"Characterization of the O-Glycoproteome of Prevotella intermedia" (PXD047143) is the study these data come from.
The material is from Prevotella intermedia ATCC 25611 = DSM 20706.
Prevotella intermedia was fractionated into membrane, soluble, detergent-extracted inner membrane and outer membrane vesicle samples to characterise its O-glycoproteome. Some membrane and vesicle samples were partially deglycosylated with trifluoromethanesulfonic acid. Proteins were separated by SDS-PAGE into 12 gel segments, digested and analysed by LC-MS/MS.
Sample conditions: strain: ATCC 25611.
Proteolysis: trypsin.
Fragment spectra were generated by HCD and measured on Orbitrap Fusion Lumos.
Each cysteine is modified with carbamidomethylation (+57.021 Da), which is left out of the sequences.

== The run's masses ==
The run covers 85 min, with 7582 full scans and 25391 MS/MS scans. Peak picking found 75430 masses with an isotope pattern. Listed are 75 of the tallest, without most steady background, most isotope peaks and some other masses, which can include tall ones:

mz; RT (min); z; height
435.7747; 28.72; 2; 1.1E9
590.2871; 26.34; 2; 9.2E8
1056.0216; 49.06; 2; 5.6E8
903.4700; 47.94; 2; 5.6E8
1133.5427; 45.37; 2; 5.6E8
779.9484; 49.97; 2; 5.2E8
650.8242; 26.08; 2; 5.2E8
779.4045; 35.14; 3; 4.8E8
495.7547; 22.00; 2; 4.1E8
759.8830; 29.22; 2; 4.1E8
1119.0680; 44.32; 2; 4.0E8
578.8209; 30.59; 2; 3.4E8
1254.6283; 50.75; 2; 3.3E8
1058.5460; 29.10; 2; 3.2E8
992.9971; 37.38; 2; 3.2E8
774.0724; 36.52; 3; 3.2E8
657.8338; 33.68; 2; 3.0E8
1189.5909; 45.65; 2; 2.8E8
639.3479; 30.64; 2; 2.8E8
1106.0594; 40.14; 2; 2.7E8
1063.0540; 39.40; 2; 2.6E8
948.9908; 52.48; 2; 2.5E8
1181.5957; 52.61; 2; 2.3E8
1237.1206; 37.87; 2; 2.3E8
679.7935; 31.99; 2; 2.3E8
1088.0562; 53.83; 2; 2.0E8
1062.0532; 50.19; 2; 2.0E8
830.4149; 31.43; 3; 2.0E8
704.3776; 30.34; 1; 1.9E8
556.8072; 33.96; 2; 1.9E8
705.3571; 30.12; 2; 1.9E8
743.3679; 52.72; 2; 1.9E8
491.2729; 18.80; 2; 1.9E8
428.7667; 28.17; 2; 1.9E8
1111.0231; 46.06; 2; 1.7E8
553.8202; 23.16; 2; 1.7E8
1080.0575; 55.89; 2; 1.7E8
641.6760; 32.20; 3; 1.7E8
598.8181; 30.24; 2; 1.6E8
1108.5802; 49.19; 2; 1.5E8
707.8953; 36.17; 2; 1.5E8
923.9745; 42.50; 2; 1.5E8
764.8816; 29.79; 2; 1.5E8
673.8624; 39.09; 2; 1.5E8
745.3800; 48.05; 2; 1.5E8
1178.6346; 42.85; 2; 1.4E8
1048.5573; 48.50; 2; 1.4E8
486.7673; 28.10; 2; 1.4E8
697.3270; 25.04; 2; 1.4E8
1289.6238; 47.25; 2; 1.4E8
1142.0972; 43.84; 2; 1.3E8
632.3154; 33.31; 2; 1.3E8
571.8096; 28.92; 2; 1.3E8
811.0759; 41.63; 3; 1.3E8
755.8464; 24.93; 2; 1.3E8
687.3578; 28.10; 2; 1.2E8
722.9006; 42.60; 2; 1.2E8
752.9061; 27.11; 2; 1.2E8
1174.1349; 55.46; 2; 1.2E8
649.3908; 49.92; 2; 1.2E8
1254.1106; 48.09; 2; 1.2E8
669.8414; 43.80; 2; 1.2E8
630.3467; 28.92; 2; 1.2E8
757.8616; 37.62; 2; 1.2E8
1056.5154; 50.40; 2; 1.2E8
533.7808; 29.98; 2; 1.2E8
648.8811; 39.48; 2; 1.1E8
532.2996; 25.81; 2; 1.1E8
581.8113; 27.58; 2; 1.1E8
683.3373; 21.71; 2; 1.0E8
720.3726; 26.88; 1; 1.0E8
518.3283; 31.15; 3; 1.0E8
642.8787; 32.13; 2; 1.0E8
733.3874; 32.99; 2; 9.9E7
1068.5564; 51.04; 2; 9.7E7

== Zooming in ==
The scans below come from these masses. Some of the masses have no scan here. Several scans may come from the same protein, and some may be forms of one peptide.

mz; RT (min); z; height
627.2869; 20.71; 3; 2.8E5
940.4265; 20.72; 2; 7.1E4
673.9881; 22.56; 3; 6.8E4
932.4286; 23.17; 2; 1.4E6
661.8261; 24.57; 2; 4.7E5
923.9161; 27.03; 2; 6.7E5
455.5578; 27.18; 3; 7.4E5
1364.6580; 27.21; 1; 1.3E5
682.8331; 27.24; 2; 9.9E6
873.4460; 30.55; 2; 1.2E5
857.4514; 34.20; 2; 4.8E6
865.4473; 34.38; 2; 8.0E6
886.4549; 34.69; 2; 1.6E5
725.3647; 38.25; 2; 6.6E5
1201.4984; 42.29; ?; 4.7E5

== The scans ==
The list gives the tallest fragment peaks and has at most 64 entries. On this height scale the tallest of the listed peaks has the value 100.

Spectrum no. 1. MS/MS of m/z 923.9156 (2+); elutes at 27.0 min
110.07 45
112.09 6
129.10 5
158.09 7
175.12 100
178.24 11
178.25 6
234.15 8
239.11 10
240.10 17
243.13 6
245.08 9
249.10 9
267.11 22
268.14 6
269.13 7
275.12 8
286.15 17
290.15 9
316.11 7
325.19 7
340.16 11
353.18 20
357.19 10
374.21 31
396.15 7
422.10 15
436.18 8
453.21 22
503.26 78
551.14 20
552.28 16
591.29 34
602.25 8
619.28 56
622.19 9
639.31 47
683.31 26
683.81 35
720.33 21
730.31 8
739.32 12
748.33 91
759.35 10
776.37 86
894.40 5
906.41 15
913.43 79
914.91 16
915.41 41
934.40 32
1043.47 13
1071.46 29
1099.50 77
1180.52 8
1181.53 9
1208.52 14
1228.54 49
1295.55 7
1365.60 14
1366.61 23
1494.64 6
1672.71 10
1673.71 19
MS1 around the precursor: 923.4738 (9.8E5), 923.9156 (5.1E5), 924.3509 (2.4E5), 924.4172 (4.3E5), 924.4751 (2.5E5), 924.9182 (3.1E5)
Fragment ions:
175.12  y1
748.33  b6
776.37  y6
913.43  y7
1099.50  y8
619.28  b5
1228.54  y9
639.31  y5
110.07  imm. H
683.81  y10(2+) 13C
591.29  a5
934.40  b7
1071.46  b8
683.31  y10(2+)
1366.61  y10 13C
453.21  y3
267.11  int. EH
720.33  a6
353.18  b3
1673.71  b13 13C
240.10  b2
914.91  parent-H2O(2+)
552.28  y4
906.41  a7
1365.60  y10
1208.52  b9
1043.47  a8
739.32  y11-NH3(2+)
1672.71  b13
759.35  y6-NH3
239.11  int. EH-CO
249.10  int. EH-H2O
290.15  y2
1181.53  a9 13C
1180.52  a9
275.12  int. HH
436.18  y3-NH3
602.25  b5-NH3
730.31  b6-H2O
396.15  int. EHE
325.19  a3
158.09  y1-NH3
1295.55  b10
112.09  imm. R-NH3
243.13  int. LE
Plausible peptides:
1. [Gln->pyro-Glu]-QQLEHEWHHSVYDR (99%)
From: Pseudouridine synthase (CLI71_02330, A0A246EU36)

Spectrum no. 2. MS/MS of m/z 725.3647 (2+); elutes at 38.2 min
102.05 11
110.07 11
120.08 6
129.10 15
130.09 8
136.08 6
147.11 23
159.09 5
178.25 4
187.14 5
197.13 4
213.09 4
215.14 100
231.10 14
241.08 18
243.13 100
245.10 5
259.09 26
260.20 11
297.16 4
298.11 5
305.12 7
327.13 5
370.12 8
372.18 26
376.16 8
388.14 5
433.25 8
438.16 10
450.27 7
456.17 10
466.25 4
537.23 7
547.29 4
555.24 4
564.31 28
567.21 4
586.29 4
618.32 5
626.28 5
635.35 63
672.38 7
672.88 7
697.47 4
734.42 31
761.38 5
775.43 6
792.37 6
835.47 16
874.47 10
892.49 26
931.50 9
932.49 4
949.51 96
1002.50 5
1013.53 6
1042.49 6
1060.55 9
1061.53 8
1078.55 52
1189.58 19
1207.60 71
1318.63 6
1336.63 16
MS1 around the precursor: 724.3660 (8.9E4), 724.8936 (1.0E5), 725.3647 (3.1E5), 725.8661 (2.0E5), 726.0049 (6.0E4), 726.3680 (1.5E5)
Fragment ions:
243.13  b2
215.14  a2
949.51  y9
1207.60  y11
635.35  y5
1078.55  y10
734.42  y6
564.31  y4
892.49  y8
372.18  b3
259.09  int. EE
147.11  y1
1189.58  y11-H2O
241.08  int. EE-H2O
1336.63  y12
835.47  y7
129.10  y1-H2O
231.10  int. EE-CO
102.05  imm. E
260.20  y2
874.47  y8-H2O
1060.55  y10-H2O
931.50  y9-H2O
376.16  int. ANW[Trp->Kynurenin]
1061.53  y10-NH3
433.25  y3-NH3
370.12  int. EEE-H2O
130.09  y1-NH3
450.27  y3
305.12  int. NW[Trp->Kynurenin]
1318.63  y12-H2O
618.32  y5-NH3
388.14  int. EEE
159.09  imm. W
466.25  y9-H2O(2+)
547.29  y4-NH3
932.49  y9-NH3
Plausible peptides:
1. IEEEGGTVANW[Trp->Kynurenin]LK (90%)
From: Pseudouridine synthase (CLI71_02330, A0A246EU36)

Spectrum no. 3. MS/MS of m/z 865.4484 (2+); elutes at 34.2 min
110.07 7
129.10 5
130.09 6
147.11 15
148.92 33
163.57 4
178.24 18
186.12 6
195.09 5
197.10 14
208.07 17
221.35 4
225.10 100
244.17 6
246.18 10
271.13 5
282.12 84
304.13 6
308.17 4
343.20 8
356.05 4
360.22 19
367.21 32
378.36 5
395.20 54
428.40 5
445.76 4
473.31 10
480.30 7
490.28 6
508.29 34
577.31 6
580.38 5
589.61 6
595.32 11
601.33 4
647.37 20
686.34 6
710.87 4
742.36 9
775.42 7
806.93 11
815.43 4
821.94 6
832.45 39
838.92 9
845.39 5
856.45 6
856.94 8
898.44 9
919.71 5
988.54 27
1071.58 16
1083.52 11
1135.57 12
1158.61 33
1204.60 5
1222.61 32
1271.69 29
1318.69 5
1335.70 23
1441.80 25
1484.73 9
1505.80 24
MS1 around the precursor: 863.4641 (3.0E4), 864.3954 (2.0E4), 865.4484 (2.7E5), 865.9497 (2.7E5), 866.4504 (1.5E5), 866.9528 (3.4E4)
Fragment ions:
225.10  b2
282.12  b3
395.20  b4
832.45  y8
508.29  b5
1158.61  y12-CH4SO
367.21  a4
1222.61  y12
1271.69  y13-CH4SO
988.54  y10
1441.80  y15-CH4SO
1505.80  y15
1335.70  y13
647.37  y6
360.22  y3
1071.58  y11-CH4SO
147.11  y1
197.10  a2
1135.57  y11
1083.52  b11
595.32  b6
246.18  y2
473.31  y4
898.44  b9
1484.73  b15
742.36  b7
343.20  y3-NH3
856.94  parent-NH3(2+)
110.07  imm. H
775.42  y7
480.30  a5
130.09  y1-NH3
821.94  y16(2+)
856.45  parent-H2O(2+)
577.31  b6-H2O
490.28  b5-H2O
304.13  int. M[Oxidation]GV
129.10  y1-H2O
1204.60  y12-H2O
195.09  int. HG
815.43  y8-NH3
308.17  int. HGI
Plausible peptides:
1. SHGILSM[Oxidation]GVGQSSLNVK (99%)
From: Pseudouridine synthase (CLI71_02330, A0A246EU36)

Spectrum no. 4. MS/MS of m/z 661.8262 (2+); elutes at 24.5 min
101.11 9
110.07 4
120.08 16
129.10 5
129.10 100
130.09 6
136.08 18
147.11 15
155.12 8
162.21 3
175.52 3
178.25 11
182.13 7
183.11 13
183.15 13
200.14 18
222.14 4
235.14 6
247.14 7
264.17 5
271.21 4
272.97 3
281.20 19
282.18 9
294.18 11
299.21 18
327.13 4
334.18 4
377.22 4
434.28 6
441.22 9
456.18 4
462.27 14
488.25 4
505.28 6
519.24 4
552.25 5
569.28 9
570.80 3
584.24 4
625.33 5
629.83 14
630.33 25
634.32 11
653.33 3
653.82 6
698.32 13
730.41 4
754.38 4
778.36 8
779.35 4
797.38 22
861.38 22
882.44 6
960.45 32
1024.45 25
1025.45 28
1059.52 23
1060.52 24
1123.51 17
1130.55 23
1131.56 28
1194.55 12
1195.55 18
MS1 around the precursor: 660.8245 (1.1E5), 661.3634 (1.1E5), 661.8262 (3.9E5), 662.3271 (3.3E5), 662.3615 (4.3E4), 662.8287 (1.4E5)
Fragment ions:
129.10  y1-H2O
960.45  y7-CH4SO
1025.45  y7 13C
1131.56  y9-CH4SO 13C
1024.45  y7
1060.52  y8-CH4SO 13C
1059.52  y8-CH4SO
1130.55  y9-CH4SO
797.38  y6-CH4SO
861.38  y6
281.20  b3-H2O
1195.55  y9 13C
136.08  imm. Y
200.14  b2
299.21  b3
1123.51  y8
120.08  imm. F
147.11  y1
629.83  parent-CH4SO(2+)
462.27  b4
698.32  y5
183.11  b2-NH3
1194.55  y9
294.18  y2
634.32  y5-CH4SO
569.28  y4
441.22  y3
282.18  b3-NH3
101.11  a1
182.13  b2-H2O
434.28  a4
882.44  b7
505.28  y4-CH4SO
130.09  y1-NH3
552.25  y4-NH3
625.33  b5
377.22  y3-CH4SO
754.38  b6
334.18  int. AVY
271.21  a3
456.18  int. YYE
Plausible peptides:
1. KAVYYEQM[Oxidation]FK (99%)
From: DNA glycosylase (CTM50_00270, A0A0S3UI15)

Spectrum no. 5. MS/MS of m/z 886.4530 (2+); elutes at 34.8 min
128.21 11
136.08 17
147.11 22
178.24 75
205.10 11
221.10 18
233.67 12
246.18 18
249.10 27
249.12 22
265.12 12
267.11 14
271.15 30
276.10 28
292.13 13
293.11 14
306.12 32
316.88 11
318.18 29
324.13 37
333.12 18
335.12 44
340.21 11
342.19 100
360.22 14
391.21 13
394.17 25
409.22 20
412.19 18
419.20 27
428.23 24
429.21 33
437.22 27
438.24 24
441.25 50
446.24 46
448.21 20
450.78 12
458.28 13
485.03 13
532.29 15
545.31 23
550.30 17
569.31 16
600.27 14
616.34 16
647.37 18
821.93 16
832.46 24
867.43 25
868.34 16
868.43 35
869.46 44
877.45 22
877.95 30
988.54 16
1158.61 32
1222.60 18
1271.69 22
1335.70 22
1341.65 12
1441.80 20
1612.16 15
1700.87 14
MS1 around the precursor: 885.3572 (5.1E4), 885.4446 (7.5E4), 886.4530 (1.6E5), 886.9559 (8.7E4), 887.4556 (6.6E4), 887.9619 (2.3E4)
Relative to scan 3, this peptide measures about 42.01 Da heavier. The peaks in common include that scan's y2, y3, y6, y8, y10, y12, y13 and y16(2+). Moved by the same mass: scan 3's b2 to 267.11, b3 to 324.13, b4 to 437.22, b5 to 550.30.
Fragment ions:
324.13  b3
306.12  b3-H2O
1158.61  y12-CH4SO
877.95  parent-NH3(2+)
419.20  b4-H2O
437.22  b4
249.10  b2-H2O
832.46  y8
147.11  y1
877.45  parent-H2O(2+)
1271.69  y13-CH4SO
1335.70  y13
1441.80  y15-CH4SO
409.22  a4
1222.60  y12
412.19  b8-H2O(2+)
647.37  y6
246.18  y2
550.30  b5
988.54  y10
821.93  y16(2+)
532.29  b5-H2O
360.22  y3
267.11  b2
Plausible peptides:
1. [Acetyl]-SHGILSM[Oxidation]GVGQSSLNVK (90%)
From: Pseudouridine synthase (CLI71_02330, A0A246EU36)

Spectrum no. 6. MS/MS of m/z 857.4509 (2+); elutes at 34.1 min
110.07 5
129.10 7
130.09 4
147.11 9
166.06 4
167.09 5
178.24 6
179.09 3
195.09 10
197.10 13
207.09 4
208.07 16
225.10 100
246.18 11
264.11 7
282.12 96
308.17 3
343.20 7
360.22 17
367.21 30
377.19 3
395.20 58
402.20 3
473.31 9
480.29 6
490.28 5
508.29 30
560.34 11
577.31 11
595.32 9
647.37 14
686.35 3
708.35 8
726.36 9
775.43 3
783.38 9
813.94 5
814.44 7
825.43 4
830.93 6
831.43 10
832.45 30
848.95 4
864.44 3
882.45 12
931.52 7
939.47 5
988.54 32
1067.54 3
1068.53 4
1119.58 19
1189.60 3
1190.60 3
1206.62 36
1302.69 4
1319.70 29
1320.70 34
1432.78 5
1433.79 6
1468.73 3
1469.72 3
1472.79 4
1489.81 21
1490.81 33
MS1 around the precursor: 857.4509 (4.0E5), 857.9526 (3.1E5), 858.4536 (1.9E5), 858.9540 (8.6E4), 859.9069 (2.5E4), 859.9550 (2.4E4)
Relative to scan 3, this peptide measures about 15.99 Da lighter. The peaks in common include that scan's y1, y2, y3, y4, y6, y7, y8 and y10. Moved by the same mass: scan 3's b7 to 726.36, b9 to 882.45, b11 to 1067.54, b15 to 1468.73, y11 to 1119.58.
Fragment ions:
225.10  b2
282.12  b3
395.20  b4
1206.62  y12
1320.70  y13 13C
1490.81  y15 13C
988.54  y10
367.21  a4
508.29  b5
832.45  y8
1319.70  y13
1489.81  y15
1119.58  y11
360.22  y3
647.37  y6
197.10  a2
882.45  b9
577.31  b6-H2O
246.18  y2
560.34  y5
195.09  int. HG
473.31  y4
147.11  y1
726.36  b7
595.32  b6
783.38  b8
708.35  b7-H2O
931.52  y9
129.10  y1-H2O
264.11  b3-H2O
814.44  y8-H2O
343.20  y3-NH3
480.29  a5
1433.79  y14 13C
490.28  b5-H2O
167.09  int. HG-CO
110.07  imm. H
939.47  b10
1432.78  y14
813.94  y16(2+)
848.95  parent-NH3(2+)
207.09  b2-H2O
1068.53  b11 13C
1472.79  y15-NH3
130.09  y1-NH3
1067.54  b11
1469.72  b15 13C
377.19  b4-H2O
775.43  y7
308.17  int. HGI
1190.60  y12-NH3 13C
402.20  int. SSLN
1189.60  y12-NH3
864.44  b9-H2O
1468.73  b15
Plausible peptides:
1. SHGILSMGVGQSSLNVK (99%)
From: Pseudouridine synthase (CLI71_02330, A0A246EU36)

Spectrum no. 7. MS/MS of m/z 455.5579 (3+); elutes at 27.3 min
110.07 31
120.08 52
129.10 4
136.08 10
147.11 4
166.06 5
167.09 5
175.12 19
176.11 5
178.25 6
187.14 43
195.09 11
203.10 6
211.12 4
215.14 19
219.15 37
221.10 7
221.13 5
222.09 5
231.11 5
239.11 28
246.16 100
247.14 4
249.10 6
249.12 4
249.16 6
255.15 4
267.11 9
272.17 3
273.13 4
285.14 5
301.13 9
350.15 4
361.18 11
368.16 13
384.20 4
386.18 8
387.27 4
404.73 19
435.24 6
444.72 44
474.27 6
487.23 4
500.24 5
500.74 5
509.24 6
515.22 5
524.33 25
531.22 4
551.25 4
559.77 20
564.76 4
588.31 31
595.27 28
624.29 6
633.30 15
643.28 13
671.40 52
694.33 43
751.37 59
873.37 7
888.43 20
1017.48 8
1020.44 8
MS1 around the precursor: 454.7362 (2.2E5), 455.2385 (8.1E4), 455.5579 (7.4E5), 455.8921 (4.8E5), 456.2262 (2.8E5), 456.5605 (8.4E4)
Fragment ions:
246.16  y2
751.37  y6
120.08  imm. F
444.72  y7(2+)
219.15  a2
588.31  y5
110.07  imm. H
239.11  int. EH-CO
888.43  y7
559.77  y9(2+)
175.12  y1
633.30  y10(2+)
368.16  int. TEH
361.18  y3
136.08  imm. Y
267.11  int. EH
301.13  int. HY
1017.48  y8
249.10  int. EH-H2O
474.27  y4
509.24  y8(2+)
624.29  y10-H2O(2+)
500.74  y8-H2O(2+) 13C
221.13  int. FT-CO
231.11  int. FT-H2O
500.24  y8-H2O(2+)
515.22  int. FTEH
247.14  b2
551.25  b9-H2O(2+)
249.12  int. FT
350.15  int. TEH-H2O
531.22  int. TEHY
273.13  int. HY-CO
Plausible peptides:
1. VFTEHYNIDAR (99%)
From: DNA glycosylase (CTM50_00270, A0A0S3UI15)

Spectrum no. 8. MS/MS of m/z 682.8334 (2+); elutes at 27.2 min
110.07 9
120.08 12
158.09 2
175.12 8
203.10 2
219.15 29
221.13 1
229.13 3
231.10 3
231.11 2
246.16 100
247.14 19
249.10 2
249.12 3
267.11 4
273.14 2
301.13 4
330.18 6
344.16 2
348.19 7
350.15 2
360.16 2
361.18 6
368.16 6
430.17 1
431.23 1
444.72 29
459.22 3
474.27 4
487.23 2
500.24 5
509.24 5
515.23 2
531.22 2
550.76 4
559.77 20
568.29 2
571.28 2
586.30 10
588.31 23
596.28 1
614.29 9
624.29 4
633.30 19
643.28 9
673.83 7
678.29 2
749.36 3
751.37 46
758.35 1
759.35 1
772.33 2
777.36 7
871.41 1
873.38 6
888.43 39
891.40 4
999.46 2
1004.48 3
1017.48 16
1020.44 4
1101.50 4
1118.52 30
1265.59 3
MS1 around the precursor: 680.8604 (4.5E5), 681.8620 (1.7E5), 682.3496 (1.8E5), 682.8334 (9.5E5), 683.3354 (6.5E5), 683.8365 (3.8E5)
Same neutral mass as scan 7, in a different charge state and at about the same time. Recurring here: that scan's y5, y6, y7, y7(2+), y8, y8(2+), y9(2+) and y10(2+).
Fragment ions:
246.16  y2
751.37  y6
888.43  y7
1118.52  y9
219.15  a2
444.72  y7(2+)
588.31  y5
559.77  y9(2+)
247.14  b2
633.30  y10(2+)
1017.48  y8
120.08  imm. F
586.30  a5
614.29  b5
110.07  imm. H
175.12  y1
673.83  parent-H2O(2+)
348.19  b3
777.36  b6
361.18  y3
330.18  b3-H2O
368.16  int. TEH
509.24  y8(2+)
500.24  y8-H2O(2+)
891.40  b7
550.76  y9-H2O(2+)
267.11  int. EH
624.29  y10-H2O(2+)
474.27  y4
1101.50  b9-H2O
301.13  int. HY
749.36  a6
459.22  b4-H2O
1265.59  y10
1004.48  b8
249.12  int. FT
231.10  int. TE
515.23  int. FTEH
273.14  int. HY-CO
249.10  int. EH-H2O
571.28  y5-NH3
158.09  y1-NH3
531.22  int. TEHY
231.11  int. FT-H2O
350.15  int. TEH-H2O
999.46  y8-H2O
203.10  int. TE-CO
344.16  y3-NH3
596.28  b5-H2O
759.35  b6-H2O
221.13  int. FT-CO
871.41  y7-NH3
430.17  int. EHY
Plausible peptides:
1. VFTEHYNIDAR (99%)
From: DNA glycosylase (CTM50_00270, A0A0S3UI15)

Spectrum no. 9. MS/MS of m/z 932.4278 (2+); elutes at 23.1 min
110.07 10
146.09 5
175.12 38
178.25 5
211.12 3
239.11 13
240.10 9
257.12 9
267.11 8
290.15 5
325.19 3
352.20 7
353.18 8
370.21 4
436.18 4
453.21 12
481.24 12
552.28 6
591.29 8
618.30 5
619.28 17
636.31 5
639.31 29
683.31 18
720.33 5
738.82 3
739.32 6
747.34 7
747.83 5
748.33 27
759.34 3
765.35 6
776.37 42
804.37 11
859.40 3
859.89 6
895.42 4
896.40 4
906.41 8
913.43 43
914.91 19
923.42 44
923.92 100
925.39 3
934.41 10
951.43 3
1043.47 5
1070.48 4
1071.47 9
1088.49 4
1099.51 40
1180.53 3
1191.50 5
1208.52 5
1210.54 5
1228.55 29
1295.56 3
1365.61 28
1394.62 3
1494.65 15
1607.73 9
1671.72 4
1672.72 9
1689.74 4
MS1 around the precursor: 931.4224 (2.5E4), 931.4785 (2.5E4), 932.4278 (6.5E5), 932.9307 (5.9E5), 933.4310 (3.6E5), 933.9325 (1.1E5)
Against scan 1, the neutral mass is about 17.02 Da heavier. The peaks in common include that scan's y4, y5, y6, y7, y8, y9, y10 and y10(2+). Moved by the same mass: that scan's b2 to 257.12, b3 to 370.21, b5 to 636.31, b6 to 765.35, b7 to 951.43.
Fragment ions:
923.92  parent-NH3(2+)
923.42  parent-H2O(2+)
913.43  y7
776.37  y6
1099.51  y8
175.12  y1
1228.55  y9
639.31  y5
1365.61  y10
748.33  b6-NH3
683.31  y10(2+)
619.28  b5-NH3
1494.65  y11
239.11  b2-H2O
481.24  b4-H2O
453.21  y3
804.37  y12(2+)
110.07  imm. H
934.41  b7-NH3
1672.72  b13-NH3
257.12  b2
240.10  b2-NH3
1071.47  b8-NH3
1607.73  y12
353.18  b3-NH3
267.11  int. EH
352.20  b3-H2O
747.34  b6-H2O
739.32  y11-NH3(2+)
552.28  y4
765.35  b6
859.89  y13-NH3(2+)
1208.52  b9-NH3
747.83  y11(2+)
1210.54  y9-H2O
290.15  y2
636.31  b5
618.30  b5-H2O
1671.72  b13-H2O
1070.48  b8-H2O
370.21  b3
895.42  y7-H2O
1088.49  b8
1689.74  b13
436.18  y3-NH3
896.40  y7-NH3
759.34  y6-NH3
1295.56  b10-NH3
951.43  b7
859.40  y13-H2O(2+)
738.82  y11-H2O(2+)
1394.62  b11-NH3
Plausible peptides:
1. QQLEHEWHHSVYDR (99%)
From: Pseudouridine synthase (CLI71_02330, A0A246EU36)

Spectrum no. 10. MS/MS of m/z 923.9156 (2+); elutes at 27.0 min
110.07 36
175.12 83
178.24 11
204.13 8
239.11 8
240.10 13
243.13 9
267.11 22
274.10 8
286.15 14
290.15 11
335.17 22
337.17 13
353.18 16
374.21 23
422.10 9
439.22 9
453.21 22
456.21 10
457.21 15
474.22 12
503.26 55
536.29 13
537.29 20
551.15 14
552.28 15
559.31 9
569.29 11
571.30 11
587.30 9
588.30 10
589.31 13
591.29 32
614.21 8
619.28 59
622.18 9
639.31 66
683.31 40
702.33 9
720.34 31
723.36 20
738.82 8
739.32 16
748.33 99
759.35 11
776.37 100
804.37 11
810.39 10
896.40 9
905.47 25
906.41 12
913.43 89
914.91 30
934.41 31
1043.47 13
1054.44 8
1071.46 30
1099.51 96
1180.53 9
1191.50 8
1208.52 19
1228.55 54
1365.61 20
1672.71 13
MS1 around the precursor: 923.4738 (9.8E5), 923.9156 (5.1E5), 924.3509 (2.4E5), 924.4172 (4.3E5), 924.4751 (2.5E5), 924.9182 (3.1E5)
Same precursor as scan 1 and at about the same time. Shared peaks include scan 1's y4, y5, y6, y7, y8, y9, y10 and y10(2+).
Fragment ions:
776.37  y6
748.33  b6
1099.51  y8
913.43  y7
175.12  y1
639.31  y5
619.28  b5
1228.55  y9
683.31  y10(2+)
110.07  imm. H
591.29  a5
720.34  a6
934.41  b7
914.91  parent-H2O(2+)
1071.46  b8
335.17  b3-H2O
267.11  int. EH
453.21  y3
1365.61  y10
1208.52  b9
739.32  y11-NH3(2+)
353.18  b3
552.28  y4
457.21  y7(2+)
240.10  b2
1043.47  a8
1672.71  b13
906.41  a7
290.15  y2
759.35  y6-NH3
804.37  y12(2+)
1180.53  a9
896.40  y7-NH3
243.13  int. LE
239.11  int. EH-CO
738.82  y11-H2O(2+)
1054.44  b8-NH3
1191.50  b9-NH3
Plausible peptides:
1. [Gln->pyro-Glu]-QQLEHEWHHSVYDR (99%)
From: Pseudouridine synthase (CLI71_02330, A0A246EU36)

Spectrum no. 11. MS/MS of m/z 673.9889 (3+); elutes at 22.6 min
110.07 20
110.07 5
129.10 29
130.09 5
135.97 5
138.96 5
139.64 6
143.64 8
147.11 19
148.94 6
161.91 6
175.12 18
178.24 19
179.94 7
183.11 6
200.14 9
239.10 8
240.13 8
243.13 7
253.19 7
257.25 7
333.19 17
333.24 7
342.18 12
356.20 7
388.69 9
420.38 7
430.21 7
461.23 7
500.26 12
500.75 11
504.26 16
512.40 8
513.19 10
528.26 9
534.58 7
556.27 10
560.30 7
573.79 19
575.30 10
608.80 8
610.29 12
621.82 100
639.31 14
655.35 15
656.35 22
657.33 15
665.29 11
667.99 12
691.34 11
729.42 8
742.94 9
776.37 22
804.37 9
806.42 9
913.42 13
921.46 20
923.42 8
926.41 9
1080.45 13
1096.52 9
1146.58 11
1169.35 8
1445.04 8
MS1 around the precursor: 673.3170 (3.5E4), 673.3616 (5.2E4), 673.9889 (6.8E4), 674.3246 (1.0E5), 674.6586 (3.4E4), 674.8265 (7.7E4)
Relative to scan 9, the neutral mass is about 156.10 Da heavier. Shared peaks include scan 9's y1, y5, y6, y7 and y12(2+). Moved by the same mass: that scan's b6 to 921.46 (b7 here).
Fragment ions:
776.37  y6
921.46  b7
110.07  imm. H
175.12  y1
655.35  b5
639.31  y5
913.42  y7
667.99  parent-H2O(3+)
691.34  b10(2+)
804.37  y12(2+)
388.69  y6(2+)
923.42  b14(2+)
461.23  b7(2+)
Plausible peptides:
1. RQQLEHEWHHSVYDR (99%)
From: Pseudouridine synthase (CLI71_02330, A0A246EU36)

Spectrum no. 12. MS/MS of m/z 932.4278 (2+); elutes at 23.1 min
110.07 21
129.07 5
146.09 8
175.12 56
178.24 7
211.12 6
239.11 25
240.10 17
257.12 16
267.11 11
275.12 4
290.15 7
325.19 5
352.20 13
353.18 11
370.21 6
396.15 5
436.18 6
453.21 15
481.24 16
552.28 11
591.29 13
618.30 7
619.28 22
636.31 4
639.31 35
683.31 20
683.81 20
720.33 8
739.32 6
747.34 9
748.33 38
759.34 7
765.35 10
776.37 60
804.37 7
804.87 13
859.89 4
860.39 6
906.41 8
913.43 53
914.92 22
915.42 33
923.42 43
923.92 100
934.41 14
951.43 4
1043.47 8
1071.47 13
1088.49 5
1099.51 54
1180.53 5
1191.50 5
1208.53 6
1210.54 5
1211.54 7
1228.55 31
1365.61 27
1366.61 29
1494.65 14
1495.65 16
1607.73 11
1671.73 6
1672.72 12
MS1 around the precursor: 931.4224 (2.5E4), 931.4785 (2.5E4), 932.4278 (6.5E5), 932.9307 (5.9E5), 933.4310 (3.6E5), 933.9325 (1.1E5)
The same precursor as scan 9 and at about the same time. Recurring here: scan 9's y7, y8, y9, y10, y10(2+), y11, y12 and y12(2+).
Fragment ions:
923.92  parent-NH3(2+)
776.37  y6
175.12  y1
1099.51  y8
913.43  y7
923.42  parent-H2O(2+)
748.33  b6-NH3
639.31  y5
1228.55  y9
1366.61  y10 13C
1365.61  y10
239.11  b2-H2O
619.28  b5-NH3
110.07  imm. H
683.81  y10(2+) 13C
683.31  y10(2+)
240.10  b2-NH3
1495.65  y11 13C
481.24  b4-H2O
257.12  b2
453.21  y3
934.41  b7-NH3
1494.65  y11
352.20  b3-H2O
804.87  y12(2+) 13C
1071.47  b8-NH3
1672.72  b13-NH3
353.18  b3-NH3
552.28  y4
267.11  int. EH
1607.73  y12
765.35  b6
747.34  b6-H2O
759.34  y6-NH3
618.30  b5-H2O
804.37  y12(2+)
290.15  y2
1211.54  y9-H2O 13C
370.21  b3
739.32  y11-NH3(2+)
1208.53  b9-NH3
436.18  y3-NH3
1671.73  b13-H2O
860.39  y13-NH3(2+) 13C
1210.54  y9-H2O
396.15  int. EHE
1088.49  b8
275.12  int. HH
636.31  b5
951.43  b7
859.89  y13-NH3(2+)
Plausible peptides:
1. QQLEHEWHHSVYDR (99%)
From: Pseudouridine synthase (CLI71_02330, A0A246EU36)

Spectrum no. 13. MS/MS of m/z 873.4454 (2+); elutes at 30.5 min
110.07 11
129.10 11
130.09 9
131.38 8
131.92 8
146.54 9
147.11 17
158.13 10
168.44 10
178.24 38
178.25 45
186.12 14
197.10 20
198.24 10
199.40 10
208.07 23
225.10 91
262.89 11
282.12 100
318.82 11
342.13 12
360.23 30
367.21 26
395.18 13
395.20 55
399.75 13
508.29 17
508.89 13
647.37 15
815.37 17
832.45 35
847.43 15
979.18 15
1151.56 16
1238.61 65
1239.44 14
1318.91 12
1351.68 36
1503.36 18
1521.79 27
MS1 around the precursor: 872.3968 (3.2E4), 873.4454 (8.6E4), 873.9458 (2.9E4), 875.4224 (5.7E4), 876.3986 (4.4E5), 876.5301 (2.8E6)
Relative to scan 6, the neutral mass is about 31.99 Da heavier. The peaks in common include that scan's b2, b3, b4, b5, y1, y3, y6 and y8. Shifted by that mass: that scan's b8 to 815.37, y11 to 1151.56, y12 to 1238.61, y13 to 1351.68, y15 to 1521.79.
Fragment ions:
282.12  b3
225.10  b2
1238.61  y12
395.20  b4
1351.68  y13
832.45  y8
360.23  y3
1521.79  y15
367.21  a4
197.10  a2
815.37  b8
508.29  b5
147.11  y1
1151.56  y11
647.37  y6
129.10  y1-H2O
110.07  imm. H
130.09  y1-NH3
Plausible peptides:
1. SHGILSM[Dioxidation]GVGQSSLNVK (90%)
From: Pseudouridine synthase (CLI71_02330, A0A246EU36)

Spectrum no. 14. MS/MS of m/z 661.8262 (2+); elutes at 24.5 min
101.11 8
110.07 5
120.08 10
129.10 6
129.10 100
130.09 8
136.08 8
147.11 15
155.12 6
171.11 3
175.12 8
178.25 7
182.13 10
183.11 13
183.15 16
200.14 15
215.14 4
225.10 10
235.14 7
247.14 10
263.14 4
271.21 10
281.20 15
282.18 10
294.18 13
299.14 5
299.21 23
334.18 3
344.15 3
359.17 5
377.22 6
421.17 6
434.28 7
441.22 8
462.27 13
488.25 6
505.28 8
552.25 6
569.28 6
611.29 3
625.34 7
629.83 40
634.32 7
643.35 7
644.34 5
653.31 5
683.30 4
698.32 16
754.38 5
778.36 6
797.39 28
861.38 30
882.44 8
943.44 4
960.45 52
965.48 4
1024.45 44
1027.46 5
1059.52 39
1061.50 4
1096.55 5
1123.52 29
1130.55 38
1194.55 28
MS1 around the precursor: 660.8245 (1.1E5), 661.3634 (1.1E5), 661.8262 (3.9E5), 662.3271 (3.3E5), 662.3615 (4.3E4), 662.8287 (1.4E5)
The same precursor as scan 4 and at about the same time. The peaks in common include that scan's y2, y3, y4, y5, y6, y7, y8 and y9.
Fragment ions:
129.10  y1-H2O
960.45  y7-CH4SO
1024.45  y7
629.83  parent-CH4SO(2+)
1059.52  y8-CH4SO
1130.55  y9-CH4SO
861.38  y6
1123.52  y8
797.39  y6-CH4SO
1194.55  y9
299.21  b3
698.32  y5
281.20  b3-H2O
147.11  y1
200.14  b2
462.27  b4
183.11  b2-NH3
294.18  y2
120.08  imm. F
182.13  b2-H2O
271.21  a3
282.18  b3-NH3
101.11  a1
136.08  imm. Y
505.28  y4-CH4SO
882.44  b7
441.22  y3
130.09  y1-NH3
634.32  y5-CH4SO
625.34  b5
434.28  a4
235.14  int. VY-CO
377.22  y3-CH4SO
421.17  int. YEQ
569.28  y4
552.25  y4-NH3
653.31  parent-NH3(2+)
754.38  b6
965.48  b8-CH4SO
263.14  int. VY
334.18  int. AVY
171.11  int. AV
Plausible peptides:
1. KAVYYEQM[Oxidation]FK (99%)
From: DNA glycosylase (CTM50_00270, A0A0S3UI15)

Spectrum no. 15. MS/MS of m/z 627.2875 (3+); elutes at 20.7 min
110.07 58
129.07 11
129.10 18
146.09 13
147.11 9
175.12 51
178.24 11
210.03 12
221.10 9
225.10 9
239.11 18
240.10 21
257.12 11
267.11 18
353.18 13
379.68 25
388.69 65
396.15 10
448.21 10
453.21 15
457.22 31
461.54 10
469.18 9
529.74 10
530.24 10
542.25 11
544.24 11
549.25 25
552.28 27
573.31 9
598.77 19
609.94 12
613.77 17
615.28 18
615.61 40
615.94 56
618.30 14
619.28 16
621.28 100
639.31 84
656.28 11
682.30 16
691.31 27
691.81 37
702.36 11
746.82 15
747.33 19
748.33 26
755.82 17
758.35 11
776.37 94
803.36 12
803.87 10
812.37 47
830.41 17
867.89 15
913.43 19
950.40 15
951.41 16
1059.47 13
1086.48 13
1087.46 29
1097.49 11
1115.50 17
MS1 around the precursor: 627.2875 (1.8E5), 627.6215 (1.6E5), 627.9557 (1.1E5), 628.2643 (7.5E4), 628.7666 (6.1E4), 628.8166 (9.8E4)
Relative to scan 9, the neutral mass is about 16.00 Da heavier. Recurring here: scan 9's b2, y1, y3, y4, y5, y6 and y7. Shifted by that mass, divided by the ion's charge: that scan's y8 to 1115.50, y10(2+) to 691.31, y11(2+) to 755.82, y12(2+) to 812.37.
Fragment ions:
776.37  y6
639.31  y5
388.69  y6(2+)
110.07  imm. H
175.12  y1
812.37  y12(2+)
691.81  y10(2+) 13C
457.22  y7(2+)
1087.46  b8-NH3
691.31  y10(2+)
552.28  y4
748.33  b6-NH3
549.25  y8-H2O(2+)
379.68  y6-H2O(2+)
240.10  b2-NH3
747.33  y11-H2O(2+) 13C
913.43  y7
267.11  int. EH
239.11  b2-H2O
1115.50  y8
755.82  y11(2+)
613.77  y9-H2O(2+)
951.41  b7-NH3 13C
619.28  b5-NH3
682.30  y10-H2O(2+)
950.40  b7-NH3
867.89  y13-NH3(2+)
453.21  y3
746.82  y11-H2O(2+)
618.30  b5-H2O
1086.48  b8-H2O
353.18  b3-NH3
803.36  y12-H2O(2+)
544.24  b8-NH3(2+)
656.28  b10-NH3(2+)
257.12  b2
758.35  y6-H2O
1097.49  y8-H2O
448.21  y7-H2O(2+)
396.15  int. EHE
225.10  int. HS
469.18  int. HEW[Oxidation]
Plausible peptides:
1. QQLEHEW[Oxidation]HHSVYDR (90%)
From: Pseudouridine synthase (CLI71_02330, A0A246EU36)

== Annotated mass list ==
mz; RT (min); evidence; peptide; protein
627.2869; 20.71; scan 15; QQLEHEW[Oxidation]HHSVYDR; Pseudouridine synthase (A0A246EU36)
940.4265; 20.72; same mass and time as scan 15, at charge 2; QQLEHEW[Oxidation]HHSVYDR; Pseudouridine synthase (A0A246EU36)
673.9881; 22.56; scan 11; RQQLEHEWHHSVYDR; Pseudouridine synthase (A0A246EU36)
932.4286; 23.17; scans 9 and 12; QQLEHEWHHSVYDR; Pseudouridine synthase (A0A246EU36)
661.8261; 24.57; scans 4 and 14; KAVYYEQM[Oxidation]FK; DNA glycosylase (A0A0S3UI15)
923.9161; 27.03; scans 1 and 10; [Gln->pyro-Glu]-QQLEHEWHHSVYDR; Pseudouridine synthase (A0A246EU36)
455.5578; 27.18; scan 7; VFTEHYNIDAR; DNA glycosylase (A0A0S3UI15)
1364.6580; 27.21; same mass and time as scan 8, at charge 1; VFTEHYNIDAR; DNA glycosylase (A0A0S3UI15)
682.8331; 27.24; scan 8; VFTEHYNIDAR; DNA glycosylase (A0A0S3UI15)
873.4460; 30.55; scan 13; SHGILSM[Dioxidation]GVGQSSLNVK; Pseudouridine synthase (A0A246EU36)
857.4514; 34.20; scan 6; SHGILSMGVGQSSLNVK; Pseudouridine synthase (A0A246EU36)
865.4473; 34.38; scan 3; SHGILSM[Oxidation]GVGQSSLNVK; Pseudouridine synthase (A0A246EU36)
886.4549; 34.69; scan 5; [Acetyl]-SHGILSM[Oxidation]GVGQSSLNVK; Pseudouridine synthase (A0A246EU36)
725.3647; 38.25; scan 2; IEEEGGTVANW[Trp->Kynurenin]LK; Pseudouridine synthase (A0A246EU36)
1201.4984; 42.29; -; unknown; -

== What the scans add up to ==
- Scans 1, 2, 3, 5, 6, 9, 10, 11, 12, 13 and 15: 4 peptides of Pseudouridine synthase (CLI71_02330, A0A246EU36). These scans cover residues 99-115, 154-168 and 178-190 of its 299 residues.
- Scans 4, 7, 8 and 14: 2 peptides of DNA glycosylase (CTM50_00270, A0A0S3UI15). These scans cover residues 133-143 and 179-188 of its 193 residues.